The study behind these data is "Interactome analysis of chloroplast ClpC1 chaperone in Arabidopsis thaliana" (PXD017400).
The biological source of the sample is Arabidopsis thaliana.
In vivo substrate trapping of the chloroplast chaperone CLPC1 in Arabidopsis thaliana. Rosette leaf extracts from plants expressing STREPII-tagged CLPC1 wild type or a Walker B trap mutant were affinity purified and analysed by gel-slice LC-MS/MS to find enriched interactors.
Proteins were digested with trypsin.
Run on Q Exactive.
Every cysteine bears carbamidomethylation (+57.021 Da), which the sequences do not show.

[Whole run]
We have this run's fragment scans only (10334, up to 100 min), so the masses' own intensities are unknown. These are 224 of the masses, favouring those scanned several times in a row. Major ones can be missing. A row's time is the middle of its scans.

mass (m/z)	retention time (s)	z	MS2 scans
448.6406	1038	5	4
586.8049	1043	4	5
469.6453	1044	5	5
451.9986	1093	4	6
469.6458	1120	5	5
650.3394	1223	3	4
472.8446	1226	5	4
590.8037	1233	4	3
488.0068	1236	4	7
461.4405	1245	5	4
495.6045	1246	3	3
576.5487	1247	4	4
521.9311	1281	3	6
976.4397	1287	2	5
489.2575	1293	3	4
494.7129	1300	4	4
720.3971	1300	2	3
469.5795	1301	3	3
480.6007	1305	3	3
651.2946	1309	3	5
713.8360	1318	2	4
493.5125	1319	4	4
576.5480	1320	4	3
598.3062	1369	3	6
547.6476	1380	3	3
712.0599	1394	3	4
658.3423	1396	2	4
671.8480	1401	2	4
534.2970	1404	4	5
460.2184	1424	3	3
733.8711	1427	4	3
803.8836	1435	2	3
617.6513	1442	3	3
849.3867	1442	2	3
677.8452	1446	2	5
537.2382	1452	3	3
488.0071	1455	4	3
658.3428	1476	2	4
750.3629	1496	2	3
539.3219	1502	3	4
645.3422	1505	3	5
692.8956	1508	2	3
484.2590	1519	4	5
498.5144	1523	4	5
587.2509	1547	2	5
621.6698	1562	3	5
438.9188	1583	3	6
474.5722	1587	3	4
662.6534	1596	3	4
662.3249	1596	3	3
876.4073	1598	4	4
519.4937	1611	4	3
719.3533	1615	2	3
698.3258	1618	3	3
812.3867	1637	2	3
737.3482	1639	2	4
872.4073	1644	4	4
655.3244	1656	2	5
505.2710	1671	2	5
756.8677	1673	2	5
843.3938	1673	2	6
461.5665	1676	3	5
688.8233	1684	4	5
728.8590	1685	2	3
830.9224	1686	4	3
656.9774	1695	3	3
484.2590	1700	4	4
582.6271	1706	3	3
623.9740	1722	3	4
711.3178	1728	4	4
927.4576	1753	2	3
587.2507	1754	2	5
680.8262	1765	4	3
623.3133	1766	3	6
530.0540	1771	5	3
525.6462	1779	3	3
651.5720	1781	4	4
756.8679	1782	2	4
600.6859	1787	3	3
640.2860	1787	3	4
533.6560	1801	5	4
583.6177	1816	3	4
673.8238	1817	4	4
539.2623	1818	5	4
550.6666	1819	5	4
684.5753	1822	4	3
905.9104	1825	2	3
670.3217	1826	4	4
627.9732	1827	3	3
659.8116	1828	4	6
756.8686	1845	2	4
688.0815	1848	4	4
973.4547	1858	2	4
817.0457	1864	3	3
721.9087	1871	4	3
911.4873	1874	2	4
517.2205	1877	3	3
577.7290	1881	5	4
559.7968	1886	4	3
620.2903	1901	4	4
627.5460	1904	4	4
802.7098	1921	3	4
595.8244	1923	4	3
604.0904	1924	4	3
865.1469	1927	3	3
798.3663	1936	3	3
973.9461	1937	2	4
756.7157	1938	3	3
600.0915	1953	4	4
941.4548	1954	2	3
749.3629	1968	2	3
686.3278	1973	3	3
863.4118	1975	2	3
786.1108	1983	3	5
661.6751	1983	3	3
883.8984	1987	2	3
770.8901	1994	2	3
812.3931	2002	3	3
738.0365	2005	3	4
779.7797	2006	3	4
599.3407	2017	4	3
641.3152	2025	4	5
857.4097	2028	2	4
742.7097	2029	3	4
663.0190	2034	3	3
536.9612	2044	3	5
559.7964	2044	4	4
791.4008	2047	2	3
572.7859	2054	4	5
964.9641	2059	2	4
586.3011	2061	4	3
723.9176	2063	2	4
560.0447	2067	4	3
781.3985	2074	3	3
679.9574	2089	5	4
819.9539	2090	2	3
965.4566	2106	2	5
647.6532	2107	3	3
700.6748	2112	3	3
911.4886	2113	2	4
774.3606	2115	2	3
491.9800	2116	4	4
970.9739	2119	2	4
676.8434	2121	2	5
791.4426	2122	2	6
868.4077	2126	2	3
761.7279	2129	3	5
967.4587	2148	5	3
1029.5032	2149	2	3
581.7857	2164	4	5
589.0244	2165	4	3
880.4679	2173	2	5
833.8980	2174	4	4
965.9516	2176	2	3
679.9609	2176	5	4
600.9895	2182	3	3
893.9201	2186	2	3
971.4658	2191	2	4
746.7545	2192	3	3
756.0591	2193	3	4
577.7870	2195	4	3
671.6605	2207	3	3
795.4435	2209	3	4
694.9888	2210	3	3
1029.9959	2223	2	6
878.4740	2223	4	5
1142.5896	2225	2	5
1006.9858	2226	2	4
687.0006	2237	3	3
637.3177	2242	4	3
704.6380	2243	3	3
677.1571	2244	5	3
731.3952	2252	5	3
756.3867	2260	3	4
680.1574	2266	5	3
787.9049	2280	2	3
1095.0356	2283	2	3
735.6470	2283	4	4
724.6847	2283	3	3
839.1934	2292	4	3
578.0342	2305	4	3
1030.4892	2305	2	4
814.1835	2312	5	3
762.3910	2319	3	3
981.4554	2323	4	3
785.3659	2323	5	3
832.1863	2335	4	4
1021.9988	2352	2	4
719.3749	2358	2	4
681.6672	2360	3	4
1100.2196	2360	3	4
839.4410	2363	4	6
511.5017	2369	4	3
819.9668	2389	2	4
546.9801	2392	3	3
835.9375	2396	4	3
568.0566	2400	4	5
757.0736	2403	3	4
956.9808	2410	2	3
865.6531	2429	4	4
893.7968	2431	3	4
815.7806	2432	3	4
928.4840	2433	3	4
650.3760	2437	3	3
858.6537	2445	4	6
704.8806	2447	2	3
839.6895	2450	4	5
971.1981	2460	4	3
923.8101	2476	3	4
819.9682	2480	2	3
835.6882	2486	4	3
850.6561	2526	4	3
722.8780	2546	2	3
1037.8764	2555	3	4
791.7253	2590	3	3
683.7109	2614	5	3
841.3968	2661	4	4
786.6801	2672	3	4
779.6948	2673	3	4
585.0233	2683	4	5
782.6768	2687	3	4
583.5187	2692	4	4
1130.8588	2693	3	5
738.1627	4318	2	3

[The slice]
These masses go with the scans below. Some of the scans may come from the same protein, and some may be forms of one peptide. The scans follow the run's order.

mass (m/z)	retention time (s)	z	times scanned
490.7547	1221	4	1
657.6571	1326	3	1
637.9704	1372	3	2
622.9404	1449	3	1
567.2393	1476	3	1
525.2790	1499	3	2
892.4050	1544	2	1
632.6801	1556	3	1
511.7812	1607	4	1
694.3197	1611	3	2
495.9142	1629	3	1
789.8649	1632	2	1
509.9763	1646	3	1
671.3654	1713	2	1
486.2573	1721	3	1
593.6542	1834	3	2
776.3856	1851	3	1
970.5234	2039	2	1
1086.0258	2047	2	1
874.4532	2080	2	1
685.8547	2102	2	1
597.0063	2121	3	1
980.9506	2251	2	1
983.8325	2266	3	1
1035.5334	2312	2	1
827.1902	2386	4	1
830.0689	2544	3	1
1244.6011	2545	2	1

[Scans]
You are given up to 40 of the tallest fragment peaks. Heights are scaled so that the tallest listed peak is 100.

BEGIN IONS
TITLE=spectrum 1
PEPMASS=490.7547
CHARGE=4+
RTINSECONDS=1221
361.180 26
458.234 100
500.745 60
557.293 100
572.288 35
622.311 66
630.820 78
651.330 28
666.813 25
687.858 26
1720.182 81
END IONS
Call: FKDKESHQIFLEPEGR, probability 0.90
Protein: tRNA uridine 5-carboxymethylaminomethyl modification enzyme C-terminal subdomain domain-containing protein (AXX17_At2g08580, A0A178VS88)
Fragment matches: 361.180 y3+, 458.234 y4+, 500.745 b8++, 622.311 b10-NH3++, 630.820 b10++

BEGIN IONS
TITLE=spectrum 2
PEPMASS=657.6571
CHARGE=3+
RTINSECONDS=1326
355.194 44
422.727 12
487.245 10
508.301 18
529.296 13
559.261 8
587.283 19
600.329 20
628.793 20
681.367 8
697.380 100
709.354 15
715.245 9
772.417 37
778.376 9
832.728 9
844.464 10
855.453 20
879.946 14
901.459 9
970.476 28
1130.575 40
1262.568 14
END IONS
Call: RLTHNSYEDGTPAWAPR, probability 0.90
Protein: DPP6 N-terminal domain-like protein (C24_LOCUS2217, A0A5S9VGT3)
Fragment matches: 355.194 b6++, 508.301 b4+, 529.296 y4+, 600.329 y5+, 628.793 b11-H2O++, 697.380 y6+, 855.453 y8+, 970.476 y9+, 1262.568 y11+

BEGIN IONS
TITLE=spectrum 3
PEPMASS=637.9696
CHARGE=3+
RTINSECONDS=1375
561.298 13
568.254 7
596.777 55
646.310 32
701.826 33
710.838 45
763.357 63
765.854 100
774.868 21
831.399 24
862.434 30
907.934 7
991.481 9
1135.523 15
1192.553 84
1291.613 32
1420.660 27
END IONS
Call: SYIQEVGGSEVSDEERK, probability 0.99
Protein: Selenoprotein O (AXX17_At5g12450, A0A178U9F5)
Fragment matches: 561.298 y4+, 568.254 y10++, 596.777 y11++, 646.310 y12++, 701.826 y13-H2O++, 710.838 y13++, 763.357 y6+, 765.854 y14-H2O++, 774.868 y14++, 831.399 y15++, 862.434 y7+, 991.481 y8+, 1135.523 y10+, 1192.553 y11+, 1291.613 y12+, 1420.660 y13+

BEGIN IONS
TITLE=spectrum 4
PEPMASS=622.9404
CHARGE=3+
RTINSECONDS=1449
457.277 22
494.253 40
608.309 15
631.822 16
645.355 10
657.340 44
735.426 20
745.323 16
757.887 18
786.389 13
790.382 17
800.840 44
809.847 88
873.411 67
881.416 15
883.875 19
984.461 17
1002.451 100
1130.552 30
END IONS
Call: TFEDDEKESEYGYVR, probability 0.99
Protein: V-type proton ATPase catalytic subunit A (VHA-A, O23654)
Fragment matches: 657.340 y5+, 745.323 y12++, 786.389 y6+, 800.840 y13-H2O++, 809.847 y13++, 873.411 y7+, 1002.451 y8+, 1130.552 y9+

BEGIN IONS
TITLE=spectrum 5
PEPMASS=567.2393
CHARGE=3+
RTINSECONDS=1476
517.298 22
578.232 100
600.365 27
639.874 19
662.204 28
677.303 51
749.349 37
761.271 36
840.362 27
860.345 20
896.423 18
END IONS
Call: YSNSDAVVYVGCGER + an aluminium ion in place of three protons (+23.958 Da) (site open), probability 0.40
Protein: V-type proton ATPase catalytic subunit A (VHA-A, O23654), if the peptide is right
Fragment matches: 578.232 y5+, 662.204 b6+, 677.303 y6+, 761.271 b7+, 840.362 y7+, 860.345 b8+

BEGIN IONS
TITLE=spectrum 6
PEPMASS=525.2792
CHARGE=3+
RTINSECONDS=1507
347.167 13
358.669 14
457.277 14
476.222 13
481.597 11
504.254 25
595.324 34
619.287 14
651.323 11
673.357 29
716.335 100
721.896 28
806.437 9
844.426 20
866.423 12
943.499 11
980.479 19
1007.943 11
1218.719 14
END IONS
Call: MPGVFVVKPDGSGQR, probability 0.99
Protein: DPP6 N-terminal domain-like protein (C24_LOCUS2217, A0A5S9VGT3)
Fragment matches: 358.669 y7++, 481.597 y14+++, 504.254 y5+, 595.324 y11++, 619.287 y6+, 673.357 y13++, 716.335 y7+, 721.896 y14++, 844.426 y8+, 943.499 y9+

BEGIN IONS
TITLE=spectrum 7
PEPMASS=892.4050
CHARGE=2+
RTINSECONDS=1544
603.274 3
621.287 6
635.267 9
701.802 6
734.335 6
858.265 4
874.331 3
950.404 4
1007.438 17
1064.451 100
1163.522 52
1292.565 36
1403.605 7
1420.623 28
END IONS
Relative to scan 3, this peptide measures about 128.09 Da lighter. Moved by the same mass: that scan's y6+ to 635.267 (y5+ here), y7+ to 734.335 (y6+ here), y10+ to 1007.438 (y9+ here), y11+ to 1064.451 (y10+ here), y12+ to 1163.522 (y11+ here).
Call: SYIQEVGGSEVSDEER, probability 0.99
Protein: Selenoprotein O (AXX17_At5g12450, A0A178U9F5)
Fragment matches: 603.274 b5-H2O+, 621.287 b5+, 635.267 y5+, 701.802 y13-H2O++, 734.335 y6+, 950.404 y8+, 1007.438 y9+, 1064.451 y10+, 1163.522 y11+, 1292.565 y12+, 1403.605 y13-NH3+, 1420.623 y13+

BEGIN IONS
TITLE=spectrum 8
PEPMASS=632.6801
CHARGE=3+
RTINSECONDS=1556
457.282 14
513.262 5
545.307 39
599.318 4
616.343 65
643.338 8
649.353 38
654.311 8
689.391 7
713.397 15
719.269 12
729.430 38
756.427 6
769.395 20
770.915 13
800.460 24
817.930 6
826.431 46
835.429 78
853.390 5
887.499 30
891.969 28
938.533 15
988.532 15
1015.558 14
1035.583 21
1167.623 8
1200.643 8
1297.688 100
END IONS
Call: LLEDKPGQQSAIAGLEAR, probability 0.99
Protein: Protein KINESIN LIGHT CHAIN-RELATED 1 (KLCR1, O81629)
Fragment matches: 545.307 y5+, 599.318 y6-NH3+, 616.343 y6+, 649.353 y13++, 713.397 y14++, 729.430 y7+, 770.915 y15++, 800.460 y8+, 826.431 y16-H2O++, 835.429 y16++, 887.499 y9+, 891.969 y17++, 1015.558 y10+, 1167.623 b11+, 1200.643 y12+, 1297.688 y13+

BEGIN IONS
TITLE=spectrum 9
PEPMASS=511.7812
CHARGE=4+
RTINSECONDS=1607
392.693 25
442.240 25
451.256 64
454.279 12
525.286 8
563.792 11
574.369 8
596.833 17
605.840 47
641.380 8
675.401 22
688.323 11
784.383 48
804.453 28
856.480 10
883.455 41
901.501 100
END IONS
Call: VVNIGFDRNQVVDSLVNR, probability 0.35
Protein: non-specific serine/threonine protein kinase (C24_LOCUS23929, A0A5S9Y9V0), if the peptide is right
Fragment matches: 442.240 b8-H2O++, 451.256 b8++, 563.792 b10-NH3++, 901.501 b8+

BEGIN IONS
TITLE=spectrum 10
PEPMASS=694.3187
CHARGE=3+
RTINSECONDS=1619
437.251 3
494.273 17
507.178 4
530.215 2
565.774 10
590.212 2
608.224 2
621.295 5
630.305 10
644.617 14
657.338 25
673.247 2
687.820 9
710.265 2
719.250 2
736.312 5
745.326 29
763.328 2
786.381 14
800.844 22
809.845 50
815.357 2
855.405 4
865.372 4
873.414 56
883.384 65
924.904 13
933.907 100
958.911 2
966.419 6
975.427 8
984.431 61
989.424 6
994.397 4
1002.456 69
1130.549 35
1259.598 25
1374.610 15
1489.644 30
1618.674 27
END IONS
Compared with scan 4, the neutral mass is about 214.13 Da heavier. Shared peaks include that scan's y5+, y6+, y7+, y8+, y9+, y12++ and y13++.
Call: LTTFEDDEKESEYGYVR, probability 0.99
Protein: V-type proton ATPase catalytic subunit A (VHA-A, O23654)
Fragment matches: 437.251 y3+, 494.273 y4+, 565.774 y9++, 621.295 y10-H2O++, 630.305 y10++, 657.338 y5+, 687.820 y11++, 736.312 y12-H2O++, 745.326 y12++, 786.381 y6+, 800.844 y13-H2O++, 809.845 y13++, 855.405 y7-H2O+, 873.414 y7+, 883.384 y14++, 924.904 y15-H2O++, 933.907 y15++, 975.427 y16-H2O++, 984.431 y16++, 1002.456 y8+, 1130.549 y9+, 1259.598 y10+, 1374.610 y11+, 1489.644 y12+, 1618.674 y13+

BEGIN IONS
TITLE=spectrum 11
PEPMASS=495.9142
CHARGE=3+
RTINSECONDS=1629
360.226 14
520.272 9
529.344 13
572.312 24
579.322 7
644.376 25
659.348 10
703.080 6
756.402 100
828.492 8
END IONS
Call: NNAFPWPSPDGKR, probability 0.90
Protein: DPP6 N-terminal domain-like protein (C24_LOCUS2217, A0A5S9VGT3)
Fragment matches: 520.272 y9++, 572.312 y5+, 659.348 y6+, 756.402 y7+

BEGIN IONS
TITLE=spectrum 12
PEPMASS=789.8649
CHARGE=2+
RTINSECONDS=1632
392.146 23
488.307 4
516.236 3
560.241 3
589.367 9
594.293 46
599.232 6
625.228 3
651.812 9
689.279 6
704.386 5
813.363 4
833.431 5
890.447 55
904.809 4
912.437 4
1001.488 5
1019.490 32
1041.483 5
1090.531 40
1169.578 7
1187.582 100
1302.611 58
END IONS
Call: FEDPAEGEDTLVEK, probability 0.99
Protein: V-type proton ATPase catalytic subunit A (VHA-A, O23654)
Fragment matches: 392.146 b3+, 488.307 y4+, 560.241 b5+, 594.293 y11++, 599.232 int(PAEGED), 651.812 y12++, 689.279 b6+, 704.386 y6+, 833.431 y7+, 890.447 y8+, 1001.488 y9-H2O+, 1019.490 y9+, 1090.531 y10+, 1169.578 y11-H2O+, 1187.582 y11+, 1302.611 y12+

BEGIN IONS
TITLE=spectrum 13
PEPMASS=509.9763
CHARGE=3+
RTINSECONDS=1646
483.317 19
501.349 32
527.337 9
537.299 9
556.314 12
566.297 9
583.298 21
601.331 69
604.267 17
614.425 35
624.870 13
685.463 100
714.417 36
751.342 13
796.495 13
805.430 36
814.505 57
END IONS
Call: LKGSTNLEAIQIIK, probability 0.90
Protein: T-complex protein 1 subunit beta (CCT2, Q940P8)
Fragment matches: 601.331 b6+, 614.425 y5+, 685.463 y6+, 714.417 b7+, 796.495 y7-H2O+, 814.505 y7+

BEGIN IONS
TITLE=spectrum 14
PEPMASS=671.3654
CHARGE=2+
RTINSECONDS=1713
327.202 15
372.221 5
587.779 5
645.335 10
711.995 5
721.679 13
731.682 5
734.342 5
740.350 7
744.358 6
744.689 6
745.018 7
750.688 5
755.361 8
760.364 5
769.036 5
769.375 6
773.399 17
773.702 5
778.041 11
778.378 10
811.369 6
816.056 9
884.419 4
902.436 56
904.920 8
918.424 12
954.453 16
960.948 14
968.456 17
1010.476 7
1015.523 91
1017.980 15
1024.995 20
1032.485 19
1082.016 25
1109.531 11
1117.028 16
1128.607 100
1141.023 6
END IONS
Call: NVIIEQSWGAPK, probability 0.99
Protein: Chaperonin CPN60-like 1, mitochondrial (At2g33210, Q8L7B5)
Fragment matches: 327.202 b3+, 372.221 y4+, 645.335 y6+, 773.399 y7+, 884.419 y8-H2O+, 902.436 y8+, 1015.523 y9+, 1128.607 y10+

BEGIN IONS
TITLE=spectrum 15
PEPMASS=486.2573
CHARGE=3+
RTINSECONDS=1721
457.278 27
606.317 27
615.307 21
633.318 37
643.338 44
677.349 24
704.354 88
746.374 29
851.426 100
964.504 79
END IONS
Call: NIQHLFAESELR, probability 0.90
Protein: Conserved oligomeric Golgi complex subunit 7 (COG7, Q9FGN0)
Fragment matches: 606.317 y10-H2O++, 615.307 y10++, 633.318 y5+, 704.354 y6+, 851.426 y7+, 964.504 y8+

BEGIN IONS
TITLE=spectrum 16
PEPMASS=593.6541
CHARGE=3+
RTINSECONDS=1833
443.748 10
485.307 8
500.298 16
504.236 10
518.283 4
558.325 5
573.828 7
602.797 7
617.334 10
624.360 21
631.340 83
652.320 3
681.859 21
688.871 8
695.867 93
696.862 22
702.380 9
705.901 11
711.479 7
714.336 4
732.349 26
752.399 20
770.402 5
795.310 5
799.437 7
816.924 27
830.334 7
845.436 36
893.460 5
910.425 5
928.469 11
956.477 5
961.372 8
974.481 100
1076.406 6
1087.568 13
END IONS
Call: RRPYS[Formyl]VVLFDEIEK, probability 0.55; else [Formyl]-RRPYSVVLFDEIEK, probability 0.20
Localization is not certain.
Protein: Chaperone protein ClpB4, mitochondrial (CLPB4, Q8VYJ7), if the peptide is right
Fragment matches (first sequence): 443.748 b7++, 500.298 b8++, 518.283 y4+, 573.828 b9++, 631.340 b10++, 695.867 b11++, 752.399 b12++, 770.402 b6-NH3+, 816.924 b13++, 893.460 y7+

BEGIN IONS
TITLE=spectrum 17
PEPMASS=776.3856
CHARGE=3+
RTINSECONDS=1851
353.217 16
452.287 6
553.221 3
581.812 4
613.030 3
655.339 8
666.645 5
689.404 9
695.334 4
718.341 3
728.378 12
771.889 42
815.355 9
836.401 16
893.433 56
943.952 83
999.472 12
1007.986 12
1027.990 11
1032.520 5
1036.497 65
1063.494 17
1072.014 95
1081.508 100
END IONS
Call: ALAGQTNESFFTANADALSSRR, probability 0.90
Protein: 5-methyltetrahydropteroyltriglutamate--homocysteine methyltransferase 2 (MS2, Q9SRV5)
Fragment matches: 689.404 y6+, 728.378 y13++, 771.889 y14++, 836.401 y15++, 893.433 y16++, 943.952 y17++, 999.472 y18-NH3++, 1007.986 y18++, 1027.990 y19-NH3++, 1036.497 y19++, 1063.494 y20-NH3++, 1072.014 y20++

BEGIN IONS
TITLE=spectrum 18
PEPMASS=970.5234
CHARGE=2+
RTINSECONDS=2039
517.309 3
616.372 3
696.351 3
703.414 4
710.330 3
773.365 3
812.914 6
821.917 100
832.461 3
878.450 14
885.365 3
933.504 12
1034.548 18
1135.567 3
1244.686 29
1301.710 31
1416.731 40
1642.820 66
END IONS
Call: AILPEN[Deamidated]GPLTTESVTIQR, probability 0.99
Protein: DPP6 N-terminal domain-like protein (C24_LOCUS2217, A0A5S9VGT3)
Fragment matches: 517.309 y4+, 616.372 y5+, 696.351 b7+, 703.414 y6+, 812.914 y15-H2O++, 821.917 y15++, 832.461 y7+, 878.450 y16++, 933.504 y8+, 1034.548 y9+, 1244.686 y11+, 1301.710 y12+, 1416.731 y13+, 1642.820 y15+

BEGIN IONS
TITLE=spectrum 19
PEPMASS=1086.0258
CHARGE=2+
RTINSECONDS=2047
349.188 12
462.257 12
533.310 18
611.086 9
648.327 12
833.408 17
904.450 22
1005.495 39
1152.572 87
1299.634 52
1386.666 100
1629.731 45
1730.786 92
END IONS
Call: ALAGQTNESFFTANADALSSR, probability 0.99
Protein: 5-methyltetrahydropteroyltriglutamate--homocysteine methyltransferase 2 (MS2, Q9SRV5)
Fragment matches: 349.188 y3+, 533.310 y5+, 648.327 y6+, 833.408 y8+, 904.450 y9+, 1005.495 y10+, 1152.572 y11+, 1299.634 y12+, 1386.666 y13+, 1629.731 y15+, 1730.786 y16+

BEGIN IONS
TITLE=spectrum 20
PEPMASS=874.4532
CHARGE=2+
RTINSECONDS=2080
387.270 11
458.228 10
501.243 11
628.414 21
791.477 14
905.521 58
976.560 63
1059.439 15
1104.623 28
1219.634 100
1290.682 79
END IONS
Call: ALSDAADQANYGLAVLR, probability 0.99
Protein: Exportin-2 (CAS, Q9ZPY7)
Fragment matches: 387.270 y3+, 458.228 b5+, 628.414 y6+, 791.477 y7+, 905.521 y8+, 976.560 y9+, 1104.623 y10+, 1219.634 y11+, 1290.682 y12+

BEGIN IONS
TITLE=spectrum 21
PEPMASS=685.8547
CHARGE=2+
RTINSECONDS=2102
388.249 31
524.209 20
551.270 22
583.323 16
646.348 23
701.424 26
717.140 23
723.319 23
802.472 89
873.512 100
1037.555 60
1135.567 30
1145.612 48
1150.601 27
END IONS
Call: GYNYATALEGALK, probability 0.90
Protein: Glutamine--fructose-6-phosphate aminotransferase [isomerizing] 1 (GFAT1, Q9LIP9)
Fragment matches: 701.424 y7+, 723.319 b7-H2O+, 802.472 y8+, 873.512 y9+, 1150.601 y11+

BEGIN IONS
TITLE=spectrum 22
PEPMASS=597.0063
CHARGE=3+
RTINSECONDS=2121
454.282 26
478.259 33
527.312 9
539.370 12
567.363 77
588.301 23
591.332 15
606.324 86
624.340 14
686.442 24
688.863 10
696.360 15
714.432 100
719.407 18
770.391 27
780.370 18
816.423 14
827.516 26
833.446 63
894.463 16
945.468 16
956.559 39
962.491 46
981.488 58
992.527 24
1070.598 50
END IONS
Call: RSPLLFLENIQTTTR, probability 0.99
Protein: DPP6 N-terminal domain-like protein (C24_LOCUS2217, A0A5S9VGT3)
Fragment matches: 454.282 b4+, 478.259 y4+, 539.370 a5+, 567.363 b5+, 591.332 prec-NH3+++, 606.324 y5+, 714.432 b6+, 719.407 y6+, 816.423 y7-NH3+, 827.516 b7+, 833.446 y7+, 945.468 y8-NH3+, 956.559 b8+, 962.491 y8+, 1070.598 b9+

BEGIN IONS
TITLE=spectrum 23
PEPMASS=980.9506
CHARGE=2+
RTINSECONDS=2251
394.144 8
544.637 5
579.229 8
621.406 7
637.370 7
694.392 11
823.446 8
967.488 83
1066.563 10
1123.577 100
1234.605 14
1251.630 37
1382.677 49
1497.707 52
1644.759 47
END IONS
Call: GQMFDMQGVGSEGTTFLR, probability 0.99
Protein: Putative elongation factor TypA-like SVR3, chloroplastic (SVR3, F4K410)
Fragment matches: 394.144 int(MFD), 579.229 b5+, 637.370 y5+, 694.392 y6+, 823.446 y7+, 967.488 y9+, 1066.563 y10+, 1123.577 y11+, 1234.605 y12-NH3+, 1251.630 y12+, 1382.677 y13+, 1497.707 y14+, 1644.759 y15+

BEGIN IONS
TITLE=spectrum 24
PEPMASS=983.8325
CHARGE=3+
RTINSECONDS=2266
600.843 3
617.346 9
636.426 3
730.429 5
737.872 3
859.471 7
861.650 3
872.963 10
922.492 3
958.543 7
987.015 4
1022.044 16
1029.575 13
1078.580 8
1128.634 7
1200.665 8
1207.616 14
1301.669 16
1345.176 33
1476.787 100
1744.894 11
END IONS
Call: M[Oxidation]ISTSEEIAQVGTISAN[Deamidated]GDREIGELIAK, probability 0.85
Protein: Chaperonin CPN60-like 1, mitochondrial (At2g33210, Q8L7B5)
Fragment matches: 600.843 y11++, 872.963 y17++, 922.492 y18++, 1022.044 y20++, 1078.580 y21++, 1200.665 y11+, 1207.616 y23++, 1301.669 y25++, 1345.176 y26++, 1744.894 y17+

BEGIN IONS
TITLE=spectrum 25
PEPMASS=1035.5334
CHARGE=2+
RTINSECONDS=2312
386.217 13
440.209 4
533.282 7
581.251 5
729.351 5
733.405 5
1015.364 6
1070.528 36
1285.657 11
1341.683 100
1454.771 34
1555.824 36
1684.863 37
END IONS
Call: TQGVETLGTIYSSSLFPNR, probability 0.90
Protein: Protoporphyrinogen oxidase 1, chloroplastic (PPOX1, P55826)
Fragment matches: 386.217 y3+, 533.282 y4+, 733.405 y6+, 1070.528 y9+, 1341.683 y12+, 1454.771 y13+, 1555.824 y14+, 1684.863 b16+

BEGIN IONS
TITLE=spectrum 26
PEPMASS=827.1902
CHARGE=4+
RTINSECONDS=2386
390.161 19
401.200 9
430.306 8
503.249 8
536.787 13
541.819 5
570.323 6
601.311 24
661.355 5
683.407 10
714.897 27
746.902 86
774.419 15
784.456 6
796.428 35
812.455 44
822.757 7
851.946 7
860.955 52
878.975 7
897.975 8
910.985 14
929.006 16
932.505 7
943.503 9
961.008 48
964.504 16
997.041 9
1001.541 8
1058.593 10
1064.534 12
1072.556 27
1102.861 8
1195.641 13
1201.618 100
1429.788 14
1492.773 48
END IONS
Call: VNDKLLEPYEIATVEVPEAHM[Oxidation]GPVVELLGK, probability 0.90
Protein: Putative elongation factor TypA-like SVR3, chloroplastic (SVR3, F4K410)
Fragment matches: 401.200 int(ATVE), 430.306 y4+, 503.249 int(LEPY), 536.787 b9++, 570.323 b5+, 601.311 b10++, 683.407 b6+, 714.897 y14-CH4SO++, 746.902 y14++, 784.456 a7+, 796.428 y15++, 812.455 b7+, 851.946 y16-H2O++, 860.955 y16++, 929.006 y18-CH4SO++, 961.008 y18++, 1058.593 y10+, 1072.556 b9+, 1195.641 y11+, 1201.618 b10+, 1492.773 y14+

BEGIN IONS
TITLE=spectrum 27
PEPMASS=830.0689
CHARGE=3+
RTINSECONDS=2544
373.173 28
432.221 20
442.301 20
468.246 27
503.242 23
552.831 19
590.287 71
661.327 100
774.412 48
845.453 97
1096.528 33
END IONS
Call: DLGSLVAFEDGTSTSYALASAQER, probability 0.90
Protein: Putative elongation factor TypA-like SVR3, chloroplastic (SVR3, F4K410)
Fragment matches: 373.173 b4+, 432.221 y3+, 468.246 b5-H2O+, 590.287 y5+, 661.327 y6+, 774.412 y7+, 845.453 y8+

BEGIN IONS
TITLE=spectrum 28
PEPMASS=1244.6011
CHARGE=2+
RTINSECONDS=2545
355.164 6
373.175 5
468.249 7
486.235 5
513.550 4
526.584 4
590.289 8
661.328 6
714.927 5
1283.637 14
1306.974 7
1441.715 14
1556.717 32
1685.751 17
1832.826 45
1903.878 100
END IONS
The same neutral mass as scan 27, in a different charge state and at about the same time. The peaks in common include that scan's b4+, y5+ and y6+.
Call: DLGSLVAFEDGTSTSYALASAQER, probability 0.90
Protein: Putative elongation factor TypA-like SVR3, chloroplastic (SVR3, F4K410)
Fragment matches: 355.164 b4-H2O+, 373.175 b4+, 468.249 b5-H2O+, 486.235 y4-NH3+, 590.289 y5+, 661.328 y6+, 1283.637 y12+, 1441.715 y14+, 1556.717 y15+, 1685.751 y16+, 1832.826 y17+, 1903.878 y18+

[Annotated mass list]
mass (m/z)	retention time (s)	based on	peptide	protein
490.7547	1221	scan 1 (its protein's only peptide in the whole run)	FKDKESHQIFLEPEGR	tRNA uridine 5-carboxymethylaminomethyl modification enzyme C-terminal subdomain domain-containing protein (A0A178VS88) (rests on one peptide)
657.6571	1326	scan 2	RLTHNSYEDGTPAWAPR	DPP6 N-terminal domain-like protein (A0A5S9VGT3)
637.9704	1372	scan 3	SYIQEVGGSEVSDEERK	Selenoprotein O (A0A178U9F5)
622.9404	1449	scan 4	TFEDDEKESEYGYVR	VHA-A
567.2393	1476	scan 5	YSNSDAVVYVGCGER with an aluminium ion in place of three protons (+23.958 Da); the site is not settled (only a guess)	VHA-A, if the peptide is right
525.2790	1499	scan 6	MPGVFVVKPDGSGQR	DPP6 N-terminal domain-like protein (A0A5S9VGT3)
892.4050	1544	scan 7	SYIQEVGGSEVSDEER	Selenoprotein O (A0A178U9F5)
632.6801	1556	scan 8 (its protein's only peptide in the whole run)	LLEDKPGQQSAIAGLEAR	KLCR1 (rests on one peptide)
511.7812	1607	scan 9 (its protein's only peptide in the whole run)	VVNIGFDRNQVVDSLVNR (only a guess)	non-specific serine/threonine protein kinase (A0A5S9Y9V0), if the peptide is right (rests on one peptide)
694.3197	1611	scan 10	LTTFEDDEKESEYGYVR	VHA-A
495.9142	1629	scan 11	NNAFPWPSPDGKR	DPP6 N-terminal domain-like protein (A0A5S9VGT3)
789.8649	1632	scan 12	FEDPAEGEDTLVEK	VHA-A
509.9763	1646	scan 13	LKGSTNLEAIQIIK	CCT2
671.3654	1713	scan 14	NVIIEQSWGAPK	At2g33210
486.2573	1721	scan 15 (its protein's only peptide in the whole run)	NIQHLFAESELR	COG7 (rests on one peptide)
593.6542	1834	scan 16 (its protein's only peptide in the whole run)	RRPYS[Formyl]VVLFDEIEK (uncertain)	CLPB4, if the peptide is right (rests on one peptide)
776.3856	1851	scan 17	ALAGQTNESFFTANADALSSRR	MS2
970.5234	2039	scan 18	AILPEN[Deamidated]GPLTTESVTIQR	DPP6 N-terminal domain-like protein (A0A5S9VGT3)
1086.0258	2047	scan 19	ALAGQTNESFFTANADALSSR	MS2
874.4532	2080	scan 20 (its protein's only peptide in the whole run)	ALSDAADQANYGLAVLR	CAS (rests on one peptide)
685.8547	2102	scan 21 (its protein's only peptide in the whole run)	GYNYATALEGALK	GFAT1 (rests on one peptide)
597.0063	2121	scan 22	RSPLLFLENIQTTTR	DPP6 N-terminal domain-like protein (A0A5S9VGT3)
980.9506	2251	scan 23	GQMFDMQGVGSEGTTFLR	SVR3
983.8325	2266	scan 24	M[Oxidation]ISTSEEIAQVGTISAN[Deamidated]GDREIGELIAK	At2g33210
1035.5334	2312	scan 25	TQGVETLGTIYSSSLFPNR	PPOX1
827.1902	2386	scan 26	VNDKLLEPYEIATVEVPEAHM[Oxidation]GPVVELLGK	SVR3
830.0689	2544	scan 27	DLGSLVAFEDGTSTSYALASAQER	SVR3
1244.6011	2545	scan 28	DLGSLVAFEDGTSTSYALASAQER	SVR3

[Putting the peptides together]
- Scans 2, 6, 11, 18 and 22: 5 peptides of DPP6 N-terminal domain-like protein (C24_LOCUS2217, A0A5S9VGT3). These scans cover residues 290-307, 390-404, 430-444, 504-516 and 652-668 of its 706 residues.
- Scans 3 and 7: 2 peptides of Selenoprotein O (AXX17_At5g12450, A0A178U9F5). These scans cover residues 545-561 of its 633 residues.
- Scans 4, 10 and 12: 3 peptides of V-type proton ATPase catalytic subunit A (VHA-A, O23654). These scans cover residues 9-25 and 590-603 of its 623 residues. Scan 5 may belong here too.
- Scans 14 and 24: 2 peptides of Chaperonin CPN60-like 1, mitochondrial (At2g33210, Q8L7B5). These scans cover residues 68-79 and 168-195 of its 585 residues.
- Scans 17 and 19: 2 peptides of 5-methyltetrahydropteroyltriglutamate--homocysteine methyltransferase 2 (MS2, Q9SRV5). These scans cover residues 367-388 of its 765 residues.
- Scans 23, 26, 27 and 28: 3 peptides of Putative elongation factor TypA-like SVR3, chloroplastic (SVR3, F4K410). These scans cover residues 469-498, 501-518 and 561-584 of its 675 residues.